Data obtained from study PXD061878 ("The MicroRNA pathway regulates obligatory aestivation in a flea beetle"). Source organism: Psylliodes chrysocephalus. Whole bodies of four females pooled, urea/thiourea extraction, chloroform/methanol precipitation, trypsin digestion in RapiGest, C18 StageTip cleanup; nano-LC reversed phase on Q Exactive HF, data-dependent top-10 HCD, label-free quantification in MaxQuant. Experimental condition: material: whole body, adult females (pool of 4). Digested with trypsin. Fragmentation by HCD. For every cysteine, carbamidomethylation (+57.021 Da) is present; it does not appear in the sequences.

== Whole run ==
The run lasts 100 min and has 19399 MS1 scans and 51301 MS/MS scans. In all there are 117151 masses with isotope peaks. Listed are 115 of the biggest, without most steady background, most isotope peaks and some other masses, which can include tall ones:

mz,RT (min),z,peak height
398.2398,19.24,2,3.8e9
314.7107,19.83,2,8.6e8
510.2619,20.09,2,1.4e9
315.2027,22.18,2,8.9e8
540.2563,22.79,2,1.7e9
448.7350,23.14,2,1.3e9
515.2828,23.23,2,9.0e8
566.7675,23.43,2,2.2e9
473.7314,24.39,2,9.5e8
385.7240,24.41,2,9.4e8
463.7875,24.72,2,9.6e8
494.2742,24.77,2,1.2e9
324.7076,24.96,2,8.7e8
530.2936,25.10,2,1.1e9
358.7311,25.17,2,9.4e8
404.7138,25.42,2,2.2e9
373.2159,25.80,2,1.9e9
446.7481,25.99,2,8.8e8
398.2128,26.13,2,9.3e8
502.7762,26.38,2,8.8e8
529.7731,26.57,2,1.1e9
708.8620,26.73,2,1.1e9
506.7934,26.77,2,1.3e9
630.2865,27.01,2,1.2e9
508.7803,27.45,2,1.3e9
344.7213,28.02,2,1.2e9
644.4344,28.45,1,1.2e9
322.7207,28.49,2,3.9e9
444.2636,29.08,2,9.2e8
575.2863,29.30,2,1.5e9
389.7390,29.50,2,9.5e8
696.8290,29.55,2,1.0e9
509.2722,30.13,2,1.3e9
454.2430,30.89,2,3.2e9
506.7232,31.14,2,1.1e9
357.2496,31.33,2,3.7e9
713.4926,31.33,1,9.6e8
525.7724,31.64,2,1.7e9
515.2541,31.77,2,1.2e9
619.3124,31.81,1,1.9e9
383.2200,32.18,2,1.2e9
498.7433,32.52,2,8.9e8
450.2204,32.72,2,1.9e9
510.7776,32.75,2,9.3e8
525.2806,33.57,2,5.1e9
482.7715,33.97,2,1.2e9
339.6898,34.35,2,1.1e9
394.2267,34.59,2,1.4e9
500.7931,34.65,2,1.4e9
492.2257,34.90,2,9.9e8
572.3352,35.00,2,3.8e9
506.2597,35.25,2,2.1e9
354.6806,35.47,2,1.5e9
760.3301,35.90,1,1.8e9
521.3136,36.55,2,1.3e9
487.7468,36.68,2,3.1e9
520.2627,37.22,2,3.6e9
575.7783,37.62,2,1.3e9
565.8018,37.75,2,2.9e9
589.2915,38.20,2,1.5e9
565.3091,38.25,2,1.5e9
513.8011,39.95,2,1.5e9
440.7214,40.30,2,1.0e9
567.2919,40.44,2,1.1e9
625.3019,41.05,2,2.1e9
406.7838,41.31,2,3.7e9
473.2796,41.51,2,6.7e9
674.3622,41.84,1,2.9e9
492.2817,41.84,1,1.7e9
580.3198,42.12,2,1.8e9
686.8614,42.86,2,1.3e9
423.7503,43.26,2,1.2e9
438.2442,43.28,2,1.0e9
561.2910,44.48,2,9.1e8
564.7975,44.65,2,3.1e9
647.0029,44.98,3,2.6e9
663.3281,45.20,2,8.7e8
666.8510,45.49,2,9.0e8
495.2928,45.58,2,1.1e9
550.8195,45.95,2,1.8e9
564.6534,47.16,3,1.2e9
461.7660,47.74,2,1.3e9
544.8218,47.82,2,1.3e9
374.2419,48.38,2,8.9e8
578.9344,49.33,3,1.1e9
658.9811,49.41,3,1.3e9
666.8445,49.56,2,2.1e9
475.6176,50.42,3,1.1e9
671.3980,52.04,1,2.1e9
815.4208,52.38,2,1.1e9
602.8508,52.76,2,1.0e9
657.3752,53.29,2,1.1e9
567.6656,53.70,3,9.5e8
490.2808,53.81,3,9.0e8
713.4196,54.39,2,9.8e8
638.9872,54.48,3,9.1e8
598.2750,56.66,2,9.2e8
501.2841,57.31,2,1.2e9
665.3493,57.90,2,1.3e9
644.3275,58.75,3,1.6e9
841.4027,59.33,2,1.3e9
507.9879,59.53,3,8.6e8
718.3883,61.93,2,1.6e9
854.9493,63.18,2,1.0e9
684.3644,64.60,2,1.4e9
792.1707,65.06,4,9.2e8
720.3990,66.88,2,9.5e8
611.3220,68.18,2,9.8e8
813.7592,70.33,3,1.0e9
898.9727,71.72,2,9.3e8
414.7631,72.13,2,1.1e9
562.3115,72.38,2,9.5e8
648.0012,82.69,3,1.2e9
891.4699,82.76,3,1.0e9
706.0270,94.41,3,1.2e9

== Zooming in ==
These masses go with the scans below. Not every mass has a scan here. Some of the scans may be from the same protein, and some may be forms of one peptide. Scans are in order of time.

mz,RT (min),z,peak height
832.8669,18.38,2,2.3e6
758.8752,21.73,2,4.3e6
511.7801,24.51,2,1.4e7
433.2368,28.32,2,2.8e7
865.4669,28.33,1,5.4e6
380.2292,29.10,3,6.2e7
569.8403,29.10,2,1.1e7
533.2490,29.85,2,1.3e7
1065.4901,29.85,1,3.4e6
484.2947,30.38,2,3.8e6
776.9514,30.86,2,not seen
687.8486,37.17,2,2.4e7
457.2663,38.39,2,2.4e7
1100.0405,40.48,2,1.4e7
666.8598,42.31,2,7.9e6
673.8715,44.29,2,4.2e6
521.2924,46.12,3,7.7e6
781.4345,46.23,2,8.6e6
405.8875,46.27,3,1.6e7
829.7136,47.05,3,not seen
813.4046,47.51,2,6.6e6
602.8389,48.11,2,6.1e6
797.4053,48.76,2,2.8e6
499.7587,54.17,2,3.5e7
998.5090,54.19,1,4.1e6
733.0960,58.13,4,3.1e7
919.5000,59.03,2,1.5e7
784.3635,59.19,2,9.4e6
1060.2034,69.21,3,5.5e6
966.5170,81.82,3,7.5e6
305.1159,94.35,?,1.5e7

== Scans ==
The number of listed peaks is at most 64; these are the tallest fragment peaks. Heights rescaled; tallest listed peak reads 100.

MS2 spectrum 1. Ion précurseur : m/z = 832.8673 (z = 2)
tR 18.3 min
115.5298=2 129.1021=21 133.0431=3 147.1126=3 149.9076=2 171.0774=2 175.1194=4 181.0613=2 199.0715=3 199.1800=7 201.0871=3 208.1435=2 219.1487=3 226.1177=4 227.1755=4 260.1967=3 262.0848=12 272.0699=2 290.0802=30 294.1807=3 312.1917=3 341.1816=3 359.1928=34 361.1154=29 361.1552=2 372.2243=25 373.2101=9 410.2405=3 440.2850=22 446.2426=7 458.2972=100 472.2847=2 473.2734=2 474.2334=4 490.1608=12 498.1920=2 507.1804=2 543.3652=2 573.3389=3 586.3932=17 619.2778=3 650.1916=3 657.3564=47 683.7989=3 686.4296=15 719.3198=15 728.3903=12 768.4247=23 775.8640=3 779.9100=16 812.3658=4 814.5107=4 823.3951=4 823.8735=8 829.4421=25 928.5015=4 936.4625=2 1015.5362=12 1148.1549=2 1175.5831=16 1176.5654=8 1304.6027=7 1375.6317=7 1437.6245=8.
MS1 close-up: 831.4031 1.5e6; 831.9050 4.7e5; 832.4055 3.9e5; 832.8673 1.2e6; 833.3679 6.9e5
Possible identities:
- CEAECSVTAPSTPQK, probability 0.99
Source protein: Titin (PSYICH_LOCUS13344, A0A9P0D1M7)
Explained peaks:
m/z 129.1021: y1-H2O
m/z 133.0431: a1
m/z 147.1126: y1
m/z 262.0848: a2
m/z 272.0699: b2-H2O
m/z 290.0802: b2
m/z 359.1928: int SVTA
m/z 361.1154: b3
m/z 372.2243: y3
m/z 473.2734: y4
m/z 490.1608: b4
m/z 650.1916: b5
m/z 657.3564: y6
m/z 728.3903: y7
m/z 823.8735: p-H2O++
m/z 829.4421: y8
m/z 928.5015: y9
m/z 1015.5362: y10
m/z 1175.5831: y11
m/z 1304.6027: y12
m/z 1375.6317: y13

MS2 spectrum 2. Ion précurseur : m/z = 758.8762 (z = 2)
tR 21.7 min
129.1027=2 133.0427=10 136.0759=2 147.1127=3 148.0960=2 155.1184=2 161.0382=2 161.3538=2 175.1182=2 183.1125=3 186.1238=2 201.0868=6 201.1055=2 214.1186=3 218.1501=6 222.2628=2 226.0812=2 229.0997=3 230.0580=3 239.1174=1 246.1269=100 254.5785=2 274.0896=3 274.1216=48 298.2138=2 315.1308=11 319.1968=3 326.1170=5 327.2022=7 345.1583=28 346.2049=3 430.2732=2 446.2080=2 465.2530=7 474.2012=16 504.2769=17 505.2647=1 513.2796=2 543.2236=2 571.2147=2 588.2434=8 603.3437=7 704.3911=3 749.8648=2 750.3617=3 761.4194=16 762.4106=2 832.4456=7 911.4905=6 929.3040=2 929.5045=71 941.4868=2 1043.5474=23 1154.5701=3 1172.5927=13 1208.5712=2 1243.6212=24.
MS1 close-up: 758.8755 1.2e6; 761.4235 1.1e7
Possible identities:
- CIAENPAGTVGTQAK, probability 0.99
Source protein: Titin (PSYICH_LOCUS13344, A0A9P0D1M7)
Explained peaks:
m/z 129.1027: y1-H2O
m/z 133.0427: a1
m/z 147.1127: y1
m/z 201.0868: int AE
m/z 218.1501: y2
m/z 246.1269: a2
m/z 274.1216: b2
m/z 315.1308: int AEN
m/z 345.1583: b3
m/z 346.2049: y3
m/z 446.2080: a4
m/z 465.2530: y10++
m/z 474.2012: b4
m/z 504.2769: y5
m/z 513.2796: y11-H2O++
m/z 571.2147: b5-NH3
m/z 588.2434: b5
m/z 603.3437: y6
m/z 704.3911: y7
m/z 749.8648: p-H2O++
m/z 750.3617: p-NH3++
m/z 761.4194: y8
m/z 832.4456: y9
m/z 911.4905: y10-H2O
m/z 929.5045: y10
m/z 1043.5474: y11
m/z 1154.5701: y12-H2O
m/z 1172.5927: y12
m/z 1243.6212: y13

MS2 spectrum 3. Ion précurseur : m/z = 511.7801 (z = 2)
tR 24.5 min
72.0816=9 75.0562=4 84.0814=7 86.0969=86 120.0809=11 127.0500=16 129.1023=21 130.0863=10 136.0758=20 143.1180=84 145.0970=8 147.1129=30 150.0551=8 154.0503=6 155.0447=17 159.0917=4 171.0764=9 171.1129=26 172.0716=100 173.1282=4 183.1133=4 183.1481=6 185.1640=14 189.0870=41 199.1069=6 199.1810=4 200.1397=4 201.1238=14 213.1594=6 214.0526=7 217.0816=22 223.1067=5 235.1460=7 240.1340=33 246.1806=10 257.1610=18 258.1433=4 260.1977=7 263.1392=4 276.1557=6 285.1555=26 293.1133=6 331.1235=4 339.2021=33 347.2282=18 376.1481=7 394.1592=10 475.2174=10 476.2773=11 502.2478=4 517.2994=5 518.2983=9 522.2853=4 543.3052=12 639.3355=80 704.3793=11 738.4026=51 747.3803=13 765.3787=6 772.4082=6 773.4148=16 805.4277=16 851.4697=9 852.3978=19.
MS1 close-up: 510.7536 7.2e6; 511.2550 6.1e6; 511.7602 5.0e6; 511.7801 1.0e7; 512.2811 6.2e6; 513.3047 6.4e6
Possible identities:
- GNIVYETVK, probability 0.99
Source protein: Amine oxidase domain-containing protein (PSYICH_LOCUS12504, A0A9P0D8A2)
Explained peaks:
m/z 72.0816: immonium V
m/z 84.0814: immonium K-NH3
m/z 86.0969: immonium L/I
m/z 129.1023: y1-H2O
m/z 130.0863: y1-NH3
m/z 136.0758: immonium Y
m/z 147.1129: y1
m/z 155.0447: b2-NH3
m/z 172.0716: b2
m/z 173.1282: int TV-CO
m/z 183.1133: int TV-H2O
m/z 185.1640: int IV-CO
m/z 201.1238: int TV
m/z 213.1594: int IV
m/z 235.1460: int VY-CO
m/z 246.1806: y2
m/z 257.1610: a3
m/z 263.1392: int VY
m/z 285.1555: b3
m/z 293.1133: int YE
m/z 347.2282: y3
m/z 376.1481: int YET-H2O
m/z 394.1592: int YET
m/z 639.3355: y5
m/z 738.4026: y6

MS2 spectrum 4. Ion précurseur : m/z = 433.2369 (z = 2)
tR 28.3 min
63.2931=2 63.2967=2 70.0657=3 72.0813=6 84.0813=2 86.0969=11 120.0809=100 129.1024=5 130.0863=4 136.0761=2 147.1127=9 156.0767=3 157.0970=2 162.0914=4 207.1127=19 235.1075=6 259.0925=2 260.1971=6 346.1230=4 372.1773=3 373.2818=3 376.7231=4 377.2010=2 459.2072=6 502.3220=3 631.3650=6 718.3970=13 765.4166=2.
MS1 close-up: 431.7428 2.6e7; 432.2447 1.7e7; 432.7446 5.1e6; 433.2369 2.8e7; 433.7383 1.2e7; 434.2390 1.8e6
Possible identities:
- FSEELIK, probability 0.99
Source protein: Amine oxidase domain-containing protein (PSYICH_LOCUS12504, A0A9P0D8A2)
Explained peaks:
m/z 84.0813: immonium K-NH3
m/z 86.0969: immonium L/I
m/z 120.0809: immonium F
m/z 129.1024: y1-H2O
m/z 130.0863: y1-NH3
m/z 147.1127: y1
m/z 207.1127: a2
m/z 235.1075: b2
m/z 259.0925: int EE
m/z 260.1971: y2
m/z 346.1230: int SEE
m/z 372.1773: int EEL
m/z 373.2818: y3
m/z 459.2072: int SEEL
m/z 502.3220: y4
m/z 631.3650: y5
m/z 718.3970: y6

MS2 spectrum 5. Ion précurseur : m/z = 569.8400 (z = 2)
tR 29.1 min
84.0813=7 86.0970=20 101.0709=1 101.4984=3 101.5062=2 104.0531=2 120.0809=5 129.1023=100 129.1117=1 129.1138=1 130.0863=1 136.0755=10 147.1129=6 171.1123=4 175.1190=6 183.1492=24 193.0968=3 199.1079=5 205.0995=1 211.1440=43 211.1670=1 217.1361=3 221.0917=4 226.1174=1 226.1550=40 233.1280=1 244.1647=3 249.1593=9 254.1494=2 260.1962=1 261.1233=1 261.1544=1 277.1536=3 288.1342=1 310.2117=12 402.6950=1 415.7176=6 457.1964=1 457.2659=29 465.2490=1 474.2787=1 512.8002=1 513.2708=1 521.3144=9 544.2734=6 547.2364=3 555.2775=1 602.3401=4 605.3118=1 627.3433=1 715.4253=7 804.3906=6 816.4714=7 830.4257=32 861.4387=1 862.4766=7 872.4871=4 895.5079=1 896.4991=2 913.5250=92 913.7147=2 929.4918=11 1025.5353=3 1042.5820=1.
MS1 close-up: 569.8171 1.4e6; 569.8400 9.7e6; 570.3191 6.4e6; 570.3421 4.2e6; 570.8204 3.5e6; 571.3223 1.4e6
Possible identities:
- PKPTIQWLR, probability 0.99
Source protein: Titin (PSYICH_LOCUS13344, A0A9P0D1M7)
Explained peaks:
m/z 84.0813: immonium K-NH3
m/z 86.0970: immonium L/I
m/z 101.0709: immonium Q
m/z 129.1138: immonium R
m/z 175.1190: y1
m/z 226.1550: b2
m/z 457.2659: y7++
m/z 474.2787: y3
m/z 512.8002: y8-NH3++
m/z 521.3144: y8++
m/z 602.3401: y4
m/z 715.4253: y5
m/z 816.4714: y6
m/z 895.5079: y7-H2O
m/z 896.4991: y7-NH3
m/z 913.5250: y7

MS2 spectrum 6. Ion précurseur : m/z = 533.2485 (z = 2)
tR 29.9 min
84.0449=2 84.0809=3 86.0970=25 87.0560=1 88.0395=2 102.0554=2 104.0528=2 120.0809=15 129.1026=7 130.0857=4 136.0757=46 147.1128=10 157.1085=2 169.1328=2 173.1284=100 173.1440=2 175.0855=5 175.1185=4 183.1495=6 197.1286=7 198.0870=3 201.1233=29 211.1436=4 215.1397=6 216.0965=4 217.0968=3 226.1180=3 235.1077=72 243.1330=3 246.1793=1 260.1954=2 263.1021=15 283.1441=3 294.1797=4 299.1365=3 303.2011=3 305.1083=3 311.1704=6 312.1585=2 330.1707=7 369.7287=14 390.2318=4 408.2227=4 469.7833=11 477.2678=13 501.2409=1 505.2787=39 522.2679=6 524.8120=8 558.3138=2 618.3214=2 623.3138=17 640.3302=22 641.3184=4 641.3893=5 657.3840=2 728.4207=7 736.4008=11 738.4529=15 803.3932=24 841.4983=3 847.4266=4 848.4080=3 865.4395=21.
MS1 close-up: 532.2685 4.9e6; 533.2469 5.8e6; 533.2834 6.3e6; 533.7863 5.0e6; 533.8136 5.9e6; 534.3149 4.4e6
Possible identities:
- DFYYSSGVK, probability 0.99
Source protein: Amine oxidase domain-containing protein (PSYICH_LOCUS12504, A0A9P0D8A2)
Explained peaks:
m/z 84.0809: immonium K-NH3
m/z 88.0395: a1
m/z 120.0809: immonium F
m/z 129.1026: y1-H2O
m/z 130.0857: y1-NH3
m/z 136.0757: immonium Y
m/z 147.1128: y1
m/z 235.1077: a2
m/z 246.1793: y2
m/z 263.1021: b2
m/z 303.2011: y3
m/z 312.1585: y6-NH3++
m/z 390.2318: y4
m/z 477.2678: y5
m/z 640.3302: y6
m/z 803.3932: y7
Further peaks fit a co-eluting peptide: GAPLAVVHFR, charge 2, m/z 533.81; its peaks: y1 175.1185, b3 226.1180, y4 558.3138, y5 657.3840, y6 728.4207, y7 841.4983

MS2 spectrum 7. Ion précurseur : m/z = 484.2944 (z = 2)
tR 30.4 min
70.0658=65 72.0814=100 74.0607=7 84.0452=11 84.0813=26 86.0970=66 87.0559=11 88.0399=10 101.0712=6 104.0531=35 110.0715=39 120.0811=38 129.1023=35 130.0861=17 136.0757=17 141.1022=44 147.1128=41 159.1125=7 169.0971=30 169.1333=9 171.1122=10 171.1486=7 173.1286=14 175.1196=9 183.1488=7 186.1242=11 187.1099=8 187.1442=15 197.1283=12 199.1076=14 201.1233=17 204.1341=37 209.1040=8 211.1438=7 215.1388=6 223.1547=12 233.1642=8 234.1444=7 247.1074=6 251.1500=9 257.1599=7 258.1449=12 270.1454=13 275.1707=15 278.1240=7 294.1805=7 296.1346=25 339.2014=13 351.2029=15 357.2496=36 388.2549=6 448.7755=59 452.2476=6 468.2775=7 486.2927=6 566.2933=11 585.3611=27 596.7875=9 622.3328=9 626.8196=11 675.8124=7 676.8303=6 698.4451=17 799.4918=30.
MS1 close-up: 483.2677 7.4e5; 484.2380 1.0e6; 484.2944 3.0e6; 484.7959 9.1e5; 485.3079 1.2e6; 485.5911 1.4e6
Possible identities:
- APTIVEPLK, probability 0.99
Source protein: Titin (PSYICH_LOCUS13344, A0A9P0D1M7)
Explained peaks:
m/z 70.0658: immonium P
m/z 72.0814: immonium V
m/z 74.0607: immonium T
m/z 84.0452: immonium E-H2O
m/z 84.0813: immonium K-NH3
m/z 86.0970: immonium L/I
m/z 129.1023: y1-H2O
m/z 130.0861: y1-NH3
m/z 141.1022: a2
m/z 147.1128: y1
m/z 169.0971: b2
m/z 171.1122: int PT-CO
m/z 183.1488: int PL-CO
m/z 187.1442: int TI-CO
m/z 197.1283: int TI-H2O
m/z 199.1076: int PT
m/z 211.1438: int PL
m/z 215.1388: int TI
m/z 270.1454: b3
m/z 357.2496: y3
m/z 448.7755: y8++
m/z 468.2775: y4-H2O
m/z 486.2927: y4
m/z 585.3611: y5
m/z 698.4451: y6
m/z 799.4918: y7
Further peaks fit a co-eluting peptide: VSAHINMMNTFGK, charge 3, m/z 483.90; its peaks: y2 204.1341, b3 258.1449, y3 351.2029, y4 452.2476, y5 566.2933, b6 622.3328

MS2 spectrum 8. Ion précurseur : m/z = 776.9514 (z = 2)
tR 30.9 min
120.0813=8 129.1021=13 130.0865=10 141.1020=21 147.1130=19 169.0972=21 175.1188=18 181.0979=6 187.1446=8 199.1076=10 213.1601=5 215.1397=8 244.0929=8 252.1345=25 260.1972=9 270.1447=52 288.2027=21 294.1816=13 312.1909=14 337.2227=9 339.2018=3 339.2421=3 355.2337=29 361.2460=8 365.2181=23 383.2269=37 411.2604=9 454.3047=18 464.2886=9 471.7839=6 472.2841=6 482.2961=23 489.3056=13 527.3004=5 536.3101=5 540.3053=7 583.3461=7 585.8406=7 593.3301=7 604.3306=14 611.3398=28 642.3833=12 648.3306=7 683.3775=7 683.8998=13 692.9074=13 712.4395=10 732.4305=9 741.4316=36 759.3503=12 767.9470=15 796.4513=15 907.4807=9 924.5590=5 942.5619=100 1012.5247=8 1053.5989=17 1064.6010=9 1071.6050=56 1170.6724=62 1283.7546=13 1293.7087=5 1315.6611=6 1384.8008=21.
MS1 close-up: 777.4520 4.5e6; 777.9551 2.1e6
Relative to scan 7, this peptide measures about 585.31 Da heavier. Shared peaks include that scan's b2, b3 and y1. Moved by the same mass: that scan's y3 to 942.5619 (y8 here), y4 to 1071.6050 (y9 here), y5 to 1170.6724 (y10 here), y6 to 1283.7546 (y11 here), y7 to 1384.8008 (y12 here).
Possible identities:
- APTIVEPLKDQTIK, probability 0.99
Source protein: Titin (PSYICH_LOCUS13344, A0A9P0D1M7)
Explained peaks:
m/z 129.1021: y1-H2O
m/z 130.0865: y1-NH3
m/z 141.1020: a2
m/z 147.1130: y1
m/z 169.0972: b2
m/z 181.0979: int PT-H2O
m/z 187.1446: int TI-CO
m/z 199.1076: int PT
m/z 213.1601: int IV
m/z 215.1397: int TI
m/z 244.0929: int DQ
m/z 252.1345: b3-H2O
m/z 260.1972: y2
m/z 270.1447: b3
m/z 294.1816: int PTI-H2O
m/z 312.1909: int PTI
m/z 339.2421: int PLK
m/z 355.2337: a4
m/z 361.2460: y3
m/z 365.2181: b4-H2O
m/z 383.2269: b4
m/z 411.2604: int PTIV
m/z 454.3047: a5
m/z 464.2886: b5-H2O
m/z 471.7839: y8++
m/z 472.2841: y8++ 13C
m/z 482.2961: b5
m/z 489.3056: y4
m/z 527.3004: y9-H2O++
m/z 536.3101: y9++
m/z 540.3053: int PTIVE
m/z 583.3461: a6
m/z 585.8406: y10++
m/z 593.3301: b6-H2O
m/z 604.3306: y5
m/z 611.3398: b6
m/z 642.3833: y11++
m/z 683.3775: int PLKDQT
m/z 683.8998: y12-H2O++
m/z 692.9074: y12++
m/z 732.4305: y6
m/z 741.4316: y13++
m/z 767.9470: p-H2O++
m/z 924.5590: y8-H2O
m/z 942.5619: y8
m/z 1053.5989: y9-H2O
m/z 1064.6010: b10
m/z 1071.6050: y9
m/z 1170.6724: y10
m/z 1283.7546: y11
m/z 1293.7087: b12
m/z 1384.8008: y12

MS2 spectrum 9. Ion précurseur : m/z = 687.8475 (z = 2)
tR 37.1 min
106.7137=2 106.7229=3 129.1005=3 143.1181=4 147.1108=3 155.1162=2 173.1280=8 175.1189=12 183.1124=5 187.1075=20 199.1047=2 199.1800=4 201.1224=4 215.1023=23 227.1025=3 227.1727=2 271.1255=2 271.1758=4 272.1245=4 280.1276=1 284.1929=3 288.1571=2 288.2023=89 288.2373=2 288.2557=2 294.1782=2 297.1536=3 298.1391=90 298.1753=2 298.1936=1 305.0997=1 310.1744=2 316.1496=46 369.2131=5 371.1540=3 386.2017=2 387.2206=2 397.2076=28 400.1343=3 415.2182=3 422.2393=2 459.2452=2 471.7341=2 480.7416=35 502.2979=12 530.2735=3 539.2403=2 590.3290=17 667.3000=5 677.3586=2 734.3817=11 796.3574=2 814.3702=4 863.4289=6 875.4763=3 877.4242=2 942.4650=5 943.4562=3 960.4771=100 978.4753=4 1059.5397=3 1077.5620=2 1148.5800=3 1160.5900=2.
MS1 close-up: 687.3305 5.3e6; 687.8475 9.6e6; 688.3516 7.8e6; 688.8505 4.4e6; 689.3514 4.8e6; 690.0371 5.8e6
Possible identities:
- DVTVPEGSPAQFK, probability 0.99
Source protein: Titin (PSYICH_LOCUS13344, A0A9P0D1M7)
Explained peaks:
m/z 129.1005: y1-H2O
m/z 147.1108: y1
m/z 173.1280: int VT-CO
m/z 183.1124: int VT-H2O
m/z 187.1075: a2
m/z 201.1224: int VT
m/z 215.1023: b2
m/z 227.1025: int PE
m/z 288.1571: a3
m/z 294.1782: y2
m/z 297.1536: int PAQ
m/z 298.1391: b3-H2O
m/z 298.1753: int TVP
m/z 316.1496: b3
m/z 371.1540: int PEGS
m/z 387.2206: a4
m/z 397.2076: b4-H2O
m/z 415.2182: b4
m/z 422.2393: y3
m/z 471.7341: y9-H2O++
m/z 480.7416: y9++
m/z 530.2735: y10++
m/z 590.3290: y5
m/z 677.3586: y6
m/z 734.3817: y7
m/z 863.4289: y8
m/z 942.4650: y9-H2O
m/z 943.4562: y9-NH3
m/z 960.4771: y9
m/z 1059.5397: y10
m/z 1160.5900: y11

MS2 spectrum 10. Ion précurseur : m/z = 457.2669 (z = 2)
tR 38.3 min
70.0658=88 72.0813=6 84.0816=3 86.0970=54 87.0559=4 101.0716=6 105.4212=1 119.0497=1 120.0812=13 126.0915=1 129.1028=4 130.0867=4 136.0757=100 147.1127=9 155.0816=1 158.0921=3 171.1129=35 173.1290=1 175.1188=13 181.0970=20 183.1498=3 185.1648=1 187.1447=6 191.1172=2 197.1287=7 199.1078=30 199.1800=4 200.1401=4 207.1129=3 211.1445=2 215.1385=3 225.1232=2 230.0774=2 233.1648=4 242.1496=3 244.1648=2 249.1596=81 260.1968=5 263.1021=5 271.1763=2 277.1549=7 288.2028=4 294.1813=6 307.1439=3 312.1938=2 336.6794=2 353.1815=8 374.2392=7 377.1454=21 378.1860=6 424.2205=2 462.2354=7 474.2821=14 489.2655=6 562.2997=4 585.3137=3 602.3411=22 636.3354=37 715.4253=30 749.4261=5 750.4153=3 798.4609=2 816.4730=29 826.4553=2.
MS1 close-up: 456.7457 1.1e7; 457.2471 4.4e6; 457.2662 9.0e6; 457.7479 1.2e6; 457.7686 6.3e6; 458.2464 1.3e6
Relative to scan 5, this peptide measures about 225.15 Da lighter. Shared peaks include that scan's y1, y3, y4, y5 and y6.
Possible identities:
- PTIQWLR, probability 0.99
Source protein: Titin (PSYICH_LOCUS13344, A0A9P0D1M7)
Explained peaks:
m/z 70.0658: immonium P
m/z 86.0970: immonium L/I
m/z 101.0716: immonium Q
m/z 158.0921: y1-NH3
m/z 171.1129: a2
m/z 175.1188: y1
m/z 181.0970: b2-H2O
m/z 187.1447: int TI-CO
m/z 197.1287: int TI-H2O
m/z 199.1078: b2
m/z 215.1385: int TI
m/z 242.1496: int IQ
m/z 271.1763: y2-NH3
m/z 288.2028: y2
m/z 294.1813: b3-H2O
m/z 312.1938: b3
m/z 474.2821: y3
m/z 585.3137: y4-NH3
m/z 602.3411: y4
m/z 715.4253: y5
m/z 798.4609: y6-H2O
m/z 816.4730: y6

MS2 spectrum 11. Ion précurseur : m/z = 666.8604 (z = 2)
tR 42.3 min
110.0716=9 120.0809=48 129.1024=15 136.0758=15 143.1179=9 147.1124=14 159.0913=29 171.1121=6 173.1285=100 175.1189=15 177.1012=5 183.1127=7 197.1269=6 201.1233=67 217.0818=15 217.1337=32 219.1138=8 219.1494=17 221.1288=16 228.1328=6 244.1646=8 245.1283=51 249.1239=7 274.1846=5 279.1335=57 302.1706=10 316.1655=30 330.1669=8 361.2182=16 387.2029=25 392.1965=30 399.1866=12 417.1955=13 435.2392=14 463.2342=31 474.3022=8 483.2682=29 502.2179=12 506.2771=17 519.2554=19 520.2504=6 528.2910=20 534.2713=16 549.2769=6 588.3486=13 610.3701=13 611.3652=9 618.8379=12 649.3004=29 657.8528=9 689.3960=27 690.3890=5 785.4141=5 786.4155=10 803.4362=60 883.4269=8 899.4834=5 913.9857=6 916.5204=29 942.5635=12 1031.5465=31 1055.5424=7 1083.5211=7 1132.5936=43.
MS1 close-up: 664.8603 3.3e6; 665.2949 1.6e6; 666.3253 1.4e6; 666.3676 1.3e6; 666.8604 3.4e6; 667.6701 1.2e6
Possible identities:
- SLTDLNTNLSVR, probability 0.99
Source protein: Nucleoprotein TPR (PSYICH_LOCUS7324, A0A9P0CYE0)
Explained peaks:
m/z 173.1285: a2
m/z 175.1189: y1
m/z 183.1127: b2-H2O
m/z 201.1233: b2
m/z 274.1846: y2
m/z 302.1706: b3
m/z 330.1669: int LTD
m/z 361.2182: y3
m/z 399.1866: b4-H2O
m/z 417.1955: b4
m/z 474.3022: y4
m/z 588.3486: y5
m/z 657.8528: p-H2O++
m/z 689.3960: y6
m/z 786.4155: y7-NH3
m/z 803.4362: y7
m/z 916.5204: y8
m/z 1031.5465: y9
m/z 1132.5936: y10

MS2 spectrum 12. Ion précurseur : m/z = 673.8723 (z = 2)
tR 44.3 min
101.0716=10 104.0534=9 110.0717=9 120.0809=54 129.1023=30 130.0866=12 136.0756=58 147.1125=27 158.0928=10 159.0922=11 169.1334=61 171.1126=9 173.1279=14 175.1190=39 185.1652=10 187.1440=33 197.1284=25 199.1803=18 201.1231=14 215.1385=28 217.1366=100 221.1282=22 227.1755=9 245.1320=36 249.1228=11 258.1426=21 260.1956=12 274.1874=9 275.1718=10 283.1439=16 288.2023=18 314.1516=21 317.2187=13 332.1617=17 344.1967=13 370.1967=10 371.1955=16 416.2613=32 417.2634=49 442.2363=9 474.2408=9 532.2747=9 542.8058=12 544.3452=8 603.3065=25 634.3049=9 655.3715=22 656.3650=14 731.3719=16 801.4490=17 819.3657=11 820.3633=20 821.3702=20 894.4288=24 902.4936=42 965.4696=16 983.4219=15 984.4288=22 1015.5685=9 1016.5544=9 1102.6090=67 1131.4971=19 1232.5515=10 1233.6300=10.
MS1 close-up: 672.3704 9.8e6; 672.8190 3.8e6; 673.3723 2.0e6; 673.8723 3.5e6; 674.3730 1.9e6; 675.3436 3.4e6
Possible identities:
- IMSLTEQNIGLK, probability 0.99
Source protein: Nucleoprotein TPR (PSYICH_LOCUS7324, A0A9P0CYE0)
Explained peaks:
m/z 101.0716: immonium Q
m/z 104.0534: immonium M
m/z 129.1023: y1-H2O
m/z 130.0866: y1-NH3
m/z 147.1125: y1
m/z 217.1366: a2
m/z 245.1320: b2
m/z 260.1956: y2
m/z 314.1516: b3-H2O
m/z 317.2187: y3
m/z 332.1617: b3
m/z 542.8058: y10-H2O++
m/z 544.3452: y5
m/z 655.3715: y6-NH3
m/z 801.4490: y7
m/z 902.4936: y8
m/z 1015.5685: y9
m/z 1102.6090: y10

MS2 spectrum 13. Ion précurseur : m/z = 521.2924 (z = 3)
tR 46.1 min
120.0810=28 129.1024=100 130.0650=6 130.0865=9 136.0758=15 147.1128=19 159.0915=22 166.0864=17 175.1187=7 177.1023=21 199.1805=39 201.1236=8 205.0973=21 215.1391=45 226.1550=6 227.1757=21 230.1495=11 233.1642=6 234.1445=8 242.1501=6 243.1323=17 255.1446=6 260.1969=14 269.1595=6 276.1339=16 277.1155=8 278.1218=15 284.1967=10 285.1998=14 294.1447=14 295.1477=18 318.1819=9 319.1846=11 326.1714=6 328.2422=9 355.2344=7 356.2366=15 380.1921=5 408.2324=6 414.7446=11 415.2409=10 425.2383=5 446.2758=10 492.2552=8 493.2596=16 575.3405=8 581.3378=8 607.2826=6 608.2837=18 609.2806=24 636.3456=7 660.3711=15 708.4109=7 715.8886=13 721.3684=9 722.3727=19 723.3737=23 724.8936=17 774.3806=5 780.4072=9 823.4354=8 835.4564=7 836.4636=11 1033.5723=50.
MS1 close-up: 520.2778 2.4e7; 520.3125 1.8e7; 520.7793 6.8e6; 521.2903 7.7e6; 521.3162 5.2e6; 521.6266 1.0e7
Possible identities:
- IEGTKPIDVYWLK, probability 0.99
Source protein: Titin (PSYICH_LOCUS13344, A0A9P0D1M7)
Explained peaks:
m/z 129.1024: y1-H2O
m/z 130.0865: y1-NH3
m/z 136.0758: immonium Y
m/z 147.1128: y1
m/z 159.0915: immonium W
m/z 215.1391: a2
m/z 243.1323: b2
m/z 260.1969: y2
m/z 326.1714: int PID
m/z 425.2383: int PIDV
m/z 446.2758: y3
m/z 581.3378: y9++
m/z 660.3711: y11++
m/z 708.4109: y5
m/z 715.8886: y12-H2O++
m/z 724.8936: y12++
m/z 774.3806: int PIDVYW
m/z 823.4354: y6
m/z 1033.5723: y8

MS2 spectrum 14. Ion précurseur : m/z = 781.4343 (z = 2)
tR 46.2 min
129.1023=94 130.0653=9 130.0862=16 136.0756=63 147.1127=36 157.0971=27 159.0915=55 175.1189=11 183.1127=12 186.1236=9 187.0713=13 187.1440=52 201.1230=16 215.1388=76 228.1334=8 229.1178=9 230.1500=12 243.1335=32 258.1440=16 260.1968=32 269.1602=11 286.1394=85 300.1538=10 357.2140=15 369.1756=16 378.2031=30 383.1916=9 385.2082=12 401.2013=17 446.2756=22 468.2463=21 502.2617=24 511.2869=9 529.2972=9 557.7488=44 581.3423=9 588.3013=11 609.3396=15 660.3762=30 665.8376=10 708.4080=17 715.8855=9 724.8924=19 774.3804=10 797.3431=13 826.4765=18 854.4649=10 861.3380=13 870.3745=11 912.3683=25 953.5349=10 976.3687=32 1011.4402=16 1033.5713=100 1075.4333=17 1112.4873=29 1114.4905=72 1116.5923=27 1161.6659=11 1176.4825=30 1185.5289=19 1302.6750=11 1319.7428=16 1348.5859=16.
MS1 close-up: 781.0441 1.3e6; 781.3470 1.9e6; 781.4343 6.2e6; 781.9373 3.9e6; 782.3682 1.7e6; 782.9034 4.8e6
The same neutral mass as scan 13, at another charge and at about the same time. Recurring here: scan 13's y1, y2, y3, y5, y8, y9++, y11++ and y12++.
Possible identities:
- IEGTKPIDVYWLK, probability 0.99
Source protein: Titin (PSYICH_LOCUS13344, A0A9P0D1M7)
Explained peaks:
m/z 129.1023: y1-H2O
m/z 130.0862: y1-NH3
m/z 136.0756: immonium Y
m/z 147.1127: y1
m/z 159.0915: immonium W
m/z 187.0713: int EG
m/z 201.1230: int ID-CO
m/z 215.1388: a2
m/z 229.1178: int ID
m/z 230.1500: int TK
m/z 243.1335: b2
m/z 260.1968: y2
m/z 300.1538: b3
m/z 383.1916: b4-H2O
m/z 401.2013: b4
m/z 446.2756: y3
m/z 511.2869: b5-H2O
m/z 529.2972: b5
m/z 581.3423: y9++
m/z 588.3013: int PIDVY
m/z 609.3396: y4
m/z 660.3762: y11++
m/z 708.4080: y5
m/z 715.8855: y12-H2O++
m/z 724.8924: y12++
m/z 774.3804: int PIDVYW
m/z 854.4649: b8
m/z 953.5349: b9
m/z 1033.5713: y8
m/z 1116.5923: b10
m/z 1161.6659: y9
m/z 1302.6750: b11
m/z 1319.7428: y11
Further peaks fit a co-eluting peptide: VGEVTVDMMYGGM(ox)R, charge 2, m/z 780.85; its peaks: b2 157.0971, y1 175.1189, b3 286.1394, b4 385.2082, y7 861.3380, y8 976.3687, y9 1075.4333, y10 1176.4825

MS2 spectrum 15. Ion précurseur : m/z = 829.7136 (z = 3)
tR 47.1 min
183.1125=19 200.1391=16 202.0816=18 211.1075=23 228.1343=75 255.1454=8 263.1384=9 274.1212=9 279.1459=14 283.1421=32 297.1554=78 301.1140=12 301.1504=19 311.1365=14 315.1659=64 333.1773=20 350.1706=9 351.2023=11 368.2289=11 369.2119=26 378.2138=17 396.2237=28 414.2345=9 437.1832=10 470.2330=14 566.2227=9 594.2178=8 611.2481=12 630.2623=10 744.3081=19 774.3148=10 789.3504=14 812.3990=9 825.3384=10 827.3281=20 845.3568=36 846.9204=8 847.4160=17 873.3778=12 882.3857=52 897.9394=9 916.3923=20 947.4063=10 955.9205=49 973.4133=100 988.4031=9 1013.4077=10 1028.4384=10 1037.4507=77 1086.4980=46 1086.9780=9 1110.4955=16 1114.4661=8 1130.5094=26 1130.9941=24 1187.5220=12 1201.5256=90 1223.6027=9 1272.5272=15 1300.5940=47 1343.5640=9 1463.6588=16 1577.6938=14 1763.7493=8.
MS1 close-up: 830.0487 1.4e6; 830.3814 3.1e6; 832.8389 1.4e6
Possible identities:
- INSVYFGENYVDLGATNCHGEK, probability 0.99
Source protein: Amine oxidase domain-containing protein (PSYICH_LOCUS12504, A0A9P0D8A2)
Explained peaks:
m/z 200.1391: a2
m/z 211.1075: b2-NH3
m/z 228.1343: b2
m/z 263.1384: int VY
m/z 283.1421: int YF-CO
m/z 297.1554: b3-H2O
m/z 301.1140: int GEN
m/z 301.1504: int NSV
m/z 311.1365: int YF
m/z 315.1659: b3
m/z 333.1773: y3
m/z 350.1706: int SVY
m/z 396.2237: b4-H2O
m/z 414.2345: b4
m/z 470.2330: y4
m/z 630.2623: y5
m/z 744.3081: y6
m/z 789.3504: y14++
m/z 845.3568: y7
m/z 873.3778: y16-H2O++
m/z 882.3857: y16++
m/z 916.3923: y8
m/z 947.4063: y17-NH3++
m/z 955.9205: y17++
m/z 973.4133: y9
m/z 1028.4384: y18-H2O++
m/z 1037.4507: y18++
m/z 1086.4980: y10
m/z 1086.9780: y19++
m/z 1130.5094: y20++
m/z 1201.5256: y11
m/z 1300.5940: y12
m/z 1463.6588: y13
m/z 1577.6938: y14
m/z 1763.7493: y16
Further peaks fit a co-eluting peptide: NSWGTTWGEDGYMR, charge 2, m/z 830.35; its peaks: b2 202.0816, y7 827.3281, y8 1013.4077, y9 1114.4661, y11 1272.5272

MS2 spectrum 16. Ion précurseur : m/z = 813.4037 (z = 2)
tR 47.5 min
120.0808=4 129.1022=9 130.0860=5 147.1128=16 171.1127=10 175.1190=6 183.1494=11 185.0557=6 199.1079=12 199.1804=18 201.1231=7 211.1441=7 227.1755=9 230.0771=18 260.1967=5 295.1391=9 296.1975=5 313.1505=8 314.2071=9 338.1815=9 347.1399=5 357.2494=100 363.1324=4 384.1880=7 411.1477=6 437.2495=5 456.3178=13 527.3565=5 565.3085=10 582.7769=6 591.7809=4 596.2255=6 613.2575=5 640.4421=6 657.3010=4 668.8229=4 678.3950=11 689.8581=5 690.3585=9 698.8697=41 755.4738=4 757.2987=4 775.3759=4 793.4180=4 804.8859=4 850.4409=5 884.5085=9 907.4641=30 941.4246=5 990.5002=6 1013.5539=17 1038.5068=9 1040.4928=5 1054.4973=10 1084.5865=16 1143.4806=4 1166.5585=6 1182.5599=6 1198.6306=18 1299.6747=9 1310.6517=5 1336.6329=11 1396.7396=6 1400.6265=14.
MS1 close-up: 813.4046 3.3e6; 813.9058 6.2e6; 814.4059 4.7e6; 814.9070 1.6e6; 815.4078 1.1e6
Possible identities:
- DNPTNAEEDLAVPIK, probability 0.99
Source protein: Amine oxidase domain-containing protein (PSYICH_LOCUS12504, A0A9P0D8A2)
Explained peaks:
m/z 129.1022: y1-H2O
m/z 130.0860: y1-NH3
m/z 147.1128: y1
m/z 171.1127: int AV
m/z 183.1494: int PI-CO
m/z 199.1079: int PT
m/z 211.1441: int PI
m/z 230.0771: b2
m/z 260.1967: y2
m/z 295.1391: int NPT-H2O
m/z 313.1505: int NPT
m/z 357.2494: y3
m/z 384.1880: int PTNA
m/z 411.1477: b4-NH3
m/z 456.3178: y4
m/z 527.3565: y5
m/z 596.2255: b6-NH3
m/z 613.2575: b6
m/z 640.4421: y6
m/z 689.8581: y13-H2O++
m/z 690.3585: y13-NH3++
m/z 698.8697: y13++
m/z 804.8859: p-NH3++
m/z 884.5085: y8
m/z 1013.5539: y9
m/z 1084.5865: y10
m/z 1198.6306: y11
m/z 1299.6747: y12
m/z 1396.7396: y13

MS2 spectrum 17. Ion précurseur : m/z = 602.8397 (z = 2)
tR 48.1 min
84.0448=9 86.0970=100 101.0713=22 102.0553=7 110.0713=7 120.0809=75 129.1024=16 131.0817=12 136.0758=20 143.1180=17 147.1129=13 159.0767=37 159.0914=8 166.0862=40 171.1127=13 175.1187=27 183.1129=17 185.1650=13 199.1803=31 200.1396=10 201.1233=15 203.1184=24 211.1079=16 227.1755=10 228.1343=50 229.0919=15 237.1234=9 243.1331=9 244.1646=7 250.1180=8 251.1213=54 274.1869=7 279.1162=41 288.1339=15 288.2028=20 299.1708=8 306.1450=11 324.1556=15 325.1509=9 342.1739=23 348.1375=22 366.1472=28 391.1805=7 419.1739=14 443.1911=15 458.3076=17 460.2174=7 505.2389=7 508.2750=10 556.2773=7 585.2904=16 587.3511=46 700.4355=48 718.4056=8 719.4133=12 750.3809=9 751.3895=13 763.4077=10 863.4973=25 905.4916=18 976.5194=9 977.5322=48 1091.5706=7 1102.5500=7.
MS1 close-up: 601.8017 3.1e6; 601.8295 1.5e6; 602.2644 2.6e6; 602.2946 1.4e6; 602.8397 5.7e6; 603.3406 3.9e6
Possible identities:
- LNNYIEAIVR, probability 0.99
Source protein: Nucleoprotein TPR (PSYICH_LOCUS7324, A0A9P0CYE0)
Explained peaks:
m/z 84.0448: immonium E-H2O
m/z 86.0970: immonium L/I
m/z 102.0553: immonium E
m/z 136.0758: immonium Y
m/z 175.1187: y1
m/z 200.1396: a2
m/z 211.1079: b2-NH3
m/z 228.1343: b2
m/z 274.1869: y2
m/z 325.1509: b3-NH3
m/z 342.1739: b3
m/z 458.3076: y4
m/z 505.2389: b4
m/z 587.3511: y5
m/z 700.4355: y6
m/z 863.4973: y7
m/z 977.5322: y8
m/z 1091.5706: y9

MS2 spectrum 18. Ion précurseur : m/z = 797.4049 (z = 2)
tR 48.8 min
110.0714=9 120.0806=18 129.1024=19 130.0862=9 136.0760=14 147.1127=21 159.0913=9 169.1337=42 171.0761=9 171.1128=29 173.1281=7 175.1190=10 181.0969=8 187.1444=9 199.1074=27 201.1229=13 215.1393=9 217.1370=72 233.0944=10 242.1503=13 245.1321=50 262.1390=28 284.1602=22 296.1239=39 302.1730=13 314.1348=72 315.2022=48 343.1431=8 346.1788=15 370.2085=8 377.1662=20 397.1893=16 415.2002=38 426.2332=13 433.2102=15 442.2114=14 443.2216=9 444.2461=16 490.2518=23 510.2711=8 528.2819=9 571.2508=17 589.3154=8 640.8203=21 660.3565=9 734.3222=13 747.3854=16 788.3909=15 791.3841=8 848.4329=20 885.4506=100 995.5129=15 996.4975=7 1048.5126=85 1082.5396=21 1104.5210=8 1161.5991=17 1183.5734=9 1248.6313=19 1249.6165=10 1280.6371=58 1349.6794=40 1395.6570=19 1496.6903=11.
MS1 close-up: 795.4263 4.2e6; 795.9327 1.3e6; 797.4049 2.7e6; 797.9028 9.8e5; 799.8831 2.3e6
Possible identities:
- IMTSIYPNMVEPAK, probability 0.99
Source protein: Amine oxidase domain-containing protein (PSYICH_LOCUS12504, A0A9P0D8A2)
Explained peaks:
m/z 129.1024: y1-H2O
m/z 130.0862: y1-NH3
m/z 136.0760: immonium Y
m/z 147.1127: y1
m/z 201.1229: y2-NH3
m/z 217.1370: a2
m/z 233.0944: int MT
m/z 245.1321: b2
m/z 284.1602: int TSI-H2O
m/z 302.1730: int TSI
m/z 315.2022: y3
m/z 343.1431: int PNM
m/z 346.1788: b3
m/z 415.2002: b4-H2O
m/z 426.2332: y4-H2O
m/z 433.2102: b4
m/z 442.2114: int PNMV
m/z 443.2216: y8++
m/z 444.2461: y4
m/z 528.2819: b5-H2O
m/z 571.2508: int PNMVE
m/z 788.3909: y7
m/z 885.4506: y8
m/z 1048.5126: y9
m/z 1161.5991: y10
m/z 1248.6313: y11
m/z 1349.6794: y12

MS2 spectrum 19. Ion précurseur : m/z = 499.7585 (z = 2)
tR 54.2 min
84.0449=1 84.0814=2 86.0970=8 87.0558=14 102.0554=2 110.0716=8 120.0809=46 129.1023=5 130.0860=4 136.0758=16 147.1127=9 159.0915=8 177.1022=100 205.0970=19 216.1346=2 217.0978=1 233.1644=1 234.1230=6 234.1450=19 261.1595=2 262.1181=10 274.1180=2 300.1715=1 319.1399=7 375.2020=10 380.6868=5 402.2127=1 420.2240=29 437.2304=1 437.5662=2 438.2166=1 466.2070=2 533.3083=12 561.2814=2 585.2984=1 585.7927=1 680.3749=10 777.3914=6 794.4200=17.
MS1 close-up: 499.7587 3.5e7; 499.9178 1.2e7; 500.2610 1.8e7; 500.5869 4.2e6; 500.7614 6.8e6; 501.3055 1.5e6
Possible identities:
- GFNFIWSK, probability 0.99
Source protein: Amine oxidase domain-containing protein (PSYICH_LOCUS12504, A0A9P0D8A2)
Explained peaks:
m/z 84.0814: immonium K-NH3
m/z 86.0970: immonium L/I
m/z 87.0558: immonium N
m/z 120.0809: immonium F
m/z 129.1023: y1-H2O
m/z 130.0860: y1-NH3
m/z 147.1127: y1
m/z 159.0915: immonium W
m/z 177.1022: a2
m/z 205.0970: b2
m/z 216.1346: y2-H2O
m/z 233.1644: int FI-CO
m/z 234.1230: int FN-CO
m/z 234.1450: y2
m/z 261.1595: int FI
m/z 262.1181: int FN
m/z 274.1180: int WS
m/z 300.1715: int IW
m/z 319.1399: b3
m/z 375.2020: int NFI
m/z 402.2127: y3-H2O
m/z 420.2240: y3
m/z 438.2166: a4
m/z 466.2070: b4
m/z 533.3083: y4
m/z 561.2814: b5-H2O
m/z 680.3749: y5
m/z 777.3914: y6-NH3
m/z 794.4200: y6

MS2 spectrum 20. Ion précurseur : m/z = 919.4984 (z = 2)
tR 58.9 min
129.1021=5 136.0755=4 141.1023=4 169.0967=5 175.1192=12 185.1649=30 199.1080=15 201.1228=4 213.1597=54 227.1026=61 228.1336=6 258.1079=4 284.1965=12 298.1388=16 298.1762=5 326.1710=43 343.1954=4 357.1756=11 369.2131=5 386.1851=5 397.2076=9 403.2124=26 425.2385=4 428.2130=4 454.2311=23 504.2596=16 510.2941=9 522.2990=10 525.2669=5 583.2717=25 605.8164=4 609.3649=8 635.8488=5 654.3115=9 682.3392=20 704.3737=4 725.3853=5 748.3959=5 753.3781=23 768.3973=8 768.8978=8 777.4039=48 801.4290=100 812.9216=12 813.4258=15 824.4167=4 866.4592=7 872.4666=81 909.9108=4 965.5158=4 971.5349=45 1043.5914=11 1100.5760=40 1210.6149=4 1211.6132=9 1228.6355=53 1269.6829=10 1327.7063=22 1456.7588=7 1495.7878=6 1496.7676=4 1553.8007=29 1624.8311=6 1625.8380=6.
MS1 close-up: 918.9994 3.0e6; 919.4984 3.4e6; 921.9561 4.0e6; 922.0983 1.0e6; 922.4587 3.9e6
Possible identities:
- VLAPEVQEVAPSLTPMR via the M+1 peak, probability 0.99
Source protein: Titin (PSYICH_LOCUS13344, A0A9P0D1M7)
Explained peaks:
m/z 141.1023: int AP-CO
m/z 169.0967: int AP
m/z 175.1192: y1
m/z 185.1649: a2
m/z 199.1080: int TP
m/z 201.1228: int SL
m/z 213.1597: b2
m/z 227.1026: int PE
m/z 228.1336: int VQ
m/z 258.1079: int QE
m/z 284.1965: b3
m/z 298.1388: int APE
m/z 298.1762: int PSL
m/z 326.1710: int PEV
m/z 357.1756: int EVQ
m/z 369.2131: int APSL
m/z 386.1851: y3-NH3
m/z 397.2076: int APEV
m/z 403.2124: y3
m/z 428.2130: int QEVA
m/z 454.2311: int PEVQ
m/z 504.2596: y4
m/z 510.2941: b5
m/z 583.2717: int PEVQE
m/z 605.8164: y11-H2O++
m/z 609.3649: b6
m/z 682.3392: int PEVQEV
m/z 704.3737: y6
m/z 768.3973: y14-H2O++
m/z 768.8978: y14-NH3++
m/z 777.4039: y14++
m/z 801.4290: y7
m/z 812.9216: y15++
m/z 813.4258: y15++ 13C
m/z 866.4592: b8
m/z 872.4666: y8
m/z 971.5349: y9
m/z 1100.5760: y10
m/z 1210.6149: y11-H2O
m/z 1211.6132: y11-NH3
m/z 1228.6355: y11
m/z 1327.7063: y12
m/z 1456.7588: y13
m/z 1553.8007: y14
m/z 1624.8311: y15
m/z 1625.8380: y15 13C

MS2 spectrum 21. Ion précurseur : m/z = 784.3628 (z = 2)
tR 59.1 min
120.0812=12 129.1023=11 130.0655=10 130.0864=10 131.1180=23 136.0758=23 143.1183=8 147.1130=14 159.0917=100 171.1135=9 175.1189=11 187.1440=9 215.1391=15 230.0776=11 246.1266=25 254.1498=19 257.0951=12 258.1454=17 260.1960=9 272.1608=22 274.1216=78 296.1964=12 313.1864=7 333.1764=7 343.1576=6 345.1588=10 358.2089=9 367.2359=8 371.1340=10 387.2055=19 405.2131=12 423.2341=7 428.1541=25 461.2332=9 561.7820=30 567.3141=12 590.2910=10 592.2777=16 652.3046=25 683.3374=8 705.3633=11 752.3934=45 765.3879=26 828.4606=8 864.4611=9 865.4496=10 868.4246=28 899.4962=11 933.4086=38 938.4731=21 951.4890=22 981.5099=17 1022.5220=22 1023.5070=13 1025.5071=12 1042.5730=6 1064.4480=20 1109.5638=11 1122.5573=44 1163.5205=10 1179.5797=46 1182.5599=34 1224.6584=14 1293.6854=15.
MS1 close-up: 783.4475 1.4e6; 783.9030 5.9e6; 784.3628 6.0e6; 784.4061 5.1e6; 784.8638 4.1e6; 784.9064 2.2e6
Possible identities:
- SGLFVMPDMNAETR, probability 0.90
Source protein: Nucleoprotein TPR (PSYICH_LOCUS7324, A0A9P0CYE0)
Explained peaks:
m/z 120.0812: immonium F
m/z 175.1189: y1
m/z 258.1454: b3
m/z 387.2055: b4-H2O
m/z 405.2131: b4
m/z 590.2910: y5
m/z 933.4086: y8
m/z 1064.4480: y9
m/z 1163.5205: b11

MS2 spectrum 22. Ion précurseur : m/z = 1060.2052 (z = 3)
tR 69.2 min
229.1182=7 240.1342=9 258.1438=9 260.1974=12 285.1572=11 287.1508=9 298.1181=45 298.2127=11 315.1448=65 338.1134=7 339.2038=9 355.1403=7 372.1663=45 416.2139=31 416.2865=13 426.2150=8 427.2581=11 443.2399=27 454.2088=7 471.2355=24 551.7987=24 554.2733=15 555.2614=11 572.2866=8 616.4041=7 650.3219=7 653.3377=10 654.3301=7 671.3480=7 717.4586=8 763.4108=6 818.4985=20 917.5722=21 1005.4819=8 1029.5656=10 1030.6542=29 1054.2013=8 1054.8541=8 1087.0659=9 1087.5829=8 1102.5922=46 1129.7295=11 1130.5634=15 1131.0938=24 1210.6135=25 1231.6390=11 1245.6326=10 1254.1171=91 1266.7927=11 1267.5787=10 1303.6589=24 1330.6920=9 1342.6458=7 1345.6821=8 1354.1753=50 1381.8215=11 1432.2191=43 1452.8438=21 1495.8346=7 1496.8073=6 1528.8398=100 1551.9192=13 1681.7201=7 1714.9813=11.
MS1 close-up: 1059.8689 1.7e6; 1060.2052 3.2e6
Possible identities:
- WQGVTVSCSDNTQYVADHVIVTTSLGVLK via the M+1 peak, probability 0.99
Source protein: Amine oxidase domain-containing protein (PSYICH_LOCUS12504, A0A9P0D8A2)
Explained peaks:
m/z 240.1342: int GVT-H2O
m/z 258.1438: int GVT
m/z 260.1974: y2
m/z 285.1572: int QGV
m/z 287.1508: a2
m/z 298.1181: b2-NH3
m/z 315.1448: b2
m/z 355.1403: b3-NH3
m/z 372.1663: b3
m/z 416.2865: y4
m/z 443.2399: a4
m/z 454.2088: b4-NH3
m/z 471.2355: b4
m/z 554.2733: b5-H2O
m/z 555.2614: b5-NH3
m/z 572.2866: b5
m/z 616.4041: y6
m/z 653.3377: b6-H2O
m/z 654.3301: b6-NH3
m/z 671.3480: b6
m/z 717.4586: y7
m/z 818.4985: y8
m/z 917.5722: y9
m/z 1029.5656: y19++
m/z 1030.6542: y10
m/z 1054.2013: p-NH3+++
m/z 1087.0659: y20++
m/z 1129.7295: y11
m/z 1210.6135: y22++
m/z 1245.6326: y23-NH3++
m/z 1254.1171: y23++
m/z 1266.7927: y12
m/z 1303.6589: y24++
m/z 1345.6821: y25-NH3++
m/z 1354.1753: y25++
m/z 1381.8215: y13
m/z 1432.2191: y27++
m/z 1452.8438: y14
m/z 1551.9192: y15
m/z 1714.9813: y16

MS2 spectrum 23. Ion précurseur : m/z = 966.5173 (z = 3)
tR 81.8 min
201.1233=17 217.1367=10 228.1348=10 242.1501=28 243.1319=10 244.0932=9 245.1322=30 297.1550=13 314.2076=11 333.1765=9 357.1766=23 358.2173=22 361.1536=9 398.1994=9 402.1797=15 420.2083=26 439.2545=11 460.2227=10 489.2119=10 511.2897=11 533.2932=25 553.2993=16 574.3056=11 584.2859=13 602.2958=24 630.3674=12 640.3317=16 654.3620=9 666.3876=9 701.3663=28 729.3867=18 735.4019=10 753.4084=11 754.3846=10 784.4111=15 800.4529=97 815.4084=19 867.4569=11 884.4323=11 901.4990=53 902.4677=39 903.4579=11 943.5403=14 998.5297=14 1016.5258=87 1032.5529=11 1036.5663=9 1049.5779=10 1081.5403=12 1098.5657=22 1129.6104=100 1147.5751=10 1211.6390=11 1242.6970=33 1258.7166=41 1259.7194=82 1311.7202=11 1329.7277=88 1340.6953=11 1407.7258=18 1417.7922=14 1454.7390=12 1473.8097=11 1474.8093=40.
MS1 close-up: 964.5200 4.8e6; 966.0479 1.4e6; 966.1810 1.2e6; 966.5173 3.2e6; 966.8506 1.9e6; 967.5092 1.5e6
Possible identities: no peptide assigned

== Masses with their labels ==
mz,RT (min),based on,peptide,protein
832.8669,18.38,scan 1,CEAECSVTAPSTPQK,Titin (A0A9P0D1M7)
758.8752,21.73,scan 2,CIAENPAGTVGTQAK,Titin (A0A9P0D1M7)
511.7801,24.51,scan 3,GNIVYETVK,Amine oxidase domain-containing protein (A0A9P0D8A2)
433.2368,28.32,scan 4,FSEELIK,Amine oxidase domain-containing protein (A0A9P0D8A2)
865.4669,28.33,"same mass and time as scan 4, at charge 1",FSEELIK,Amine oxidase domain-containing protein (A0A9P0D8A2)
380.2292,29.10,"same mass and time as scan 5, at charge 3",PKPTIQWLR,Titin (A0A9P0D1M7)
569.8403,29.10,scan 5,PKPTIQWLR,Titin (A0A9P0D1M7)
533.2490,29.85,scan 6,DFYYSSGVK,Amine oxidase domain-containing protein (A0A9P0D8A2)
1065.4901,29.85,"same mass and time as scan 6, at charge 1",DFYYSSGVK,Amine oxidase domain-containing protein (A0A9P0D8A2)
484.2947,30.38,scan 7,APTIVEPLK,Titin (A0A9P0D1M7)
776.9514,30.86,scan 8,APTIVEPLKDQTIK,Titin (A0A9P0D1M7)
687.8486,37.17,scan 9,DVTVPEGSPAQFK,Titin (A0A9P0D1M7)
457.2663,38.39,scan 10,PTIQWLR,Titin (A0A9P0D1M7)
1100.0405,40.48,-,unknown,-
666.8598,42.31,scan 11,SLTDLNTNLSVR,Nucleoprotein TPR (A0A9P0CYE0)
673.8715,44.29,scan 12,IMSLTEQNIGLK,Nucleoprotein TPR (A0A9P0CYE0)
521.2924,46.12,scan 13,IEGTKPIDVYWLK,Titin (A0A9P0D1M7)
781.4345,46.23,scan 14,IEGTKPIDVYWLK,Titin (A0A9P0D1M7)
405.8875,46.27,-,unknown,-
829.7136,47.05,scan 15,INSVYFGENYVDLGATNCHGEK,Amine oxidase domain-containing protein (A0A9P0D8A2)
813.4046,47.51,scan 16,DNPTNAEEDLAVPIK,Amine oxidase domain-containing protein (A0A9P0D8A2)
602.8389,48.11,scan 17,LNNYIEAIVR,Nucleoprotein TPR (A0A9P0CYE0)
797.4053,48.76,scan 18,IMTSIYPNMVEPAK,Amine oxidase domain-containing protein (A0A9P0D8A2)
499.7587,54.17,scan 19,GFNFIWSK,Amine oxidase domain-containing protein (A0A9P0D8A2)
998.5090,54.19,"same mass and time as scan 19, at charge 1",GFNFIWSK,Amine oxidase domain-containing protein (A0A9P0D8A2)
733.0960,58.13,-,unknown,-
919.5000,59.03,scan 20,VLAPEVQEVAPSLTPMR via the M+1 peak,Titin (A0A9P0D1M7)
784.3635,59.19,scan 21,SGLFVMPDMNAETR,Nucleoprotein TPR (A0A9P0CYE0)
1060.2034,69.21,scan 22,WQGVTVSCSDNTQYVADHVIVTTSLGVLK via the M+1 peak,Amine oxidase domain-containing protein (A0A9P0D8A2)
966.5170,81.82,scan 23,unknown,-
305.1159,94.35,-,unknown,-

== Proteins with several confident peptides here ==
- Scans 1, 2, 5, 7, 8, 9, 10, 13, 14 and 20: 9 peptides of Titin (PSYICH_LOCUS13344, A0A9P0D1M7). These scans cover residues 4540-4552, 4600-4614, 4626-4639, 4699-4713, 4716-4745 and 4752-4760 of its 4818 residues.
- Scans 3, 4, 6, 15, 16, 18, 19 and 22: 8 peptides of Amine oxidase domain-containing protein (PSYICH_LOCUS12504, A0A9P0D8A2). These scans cover residues 62-92, 105-113, 118-138, 247-275, 320-327 and 435-449 of its 491 residues.
- Scans 11, 12, 17 and 21: 4 peptides of Nucleoprotein TPR (PSYICH_LOCUS7324, A0A9P0CYE0). These scans cover residues 244-255, 415-424, 909-922 and 1567-1578 of its 2309 residues.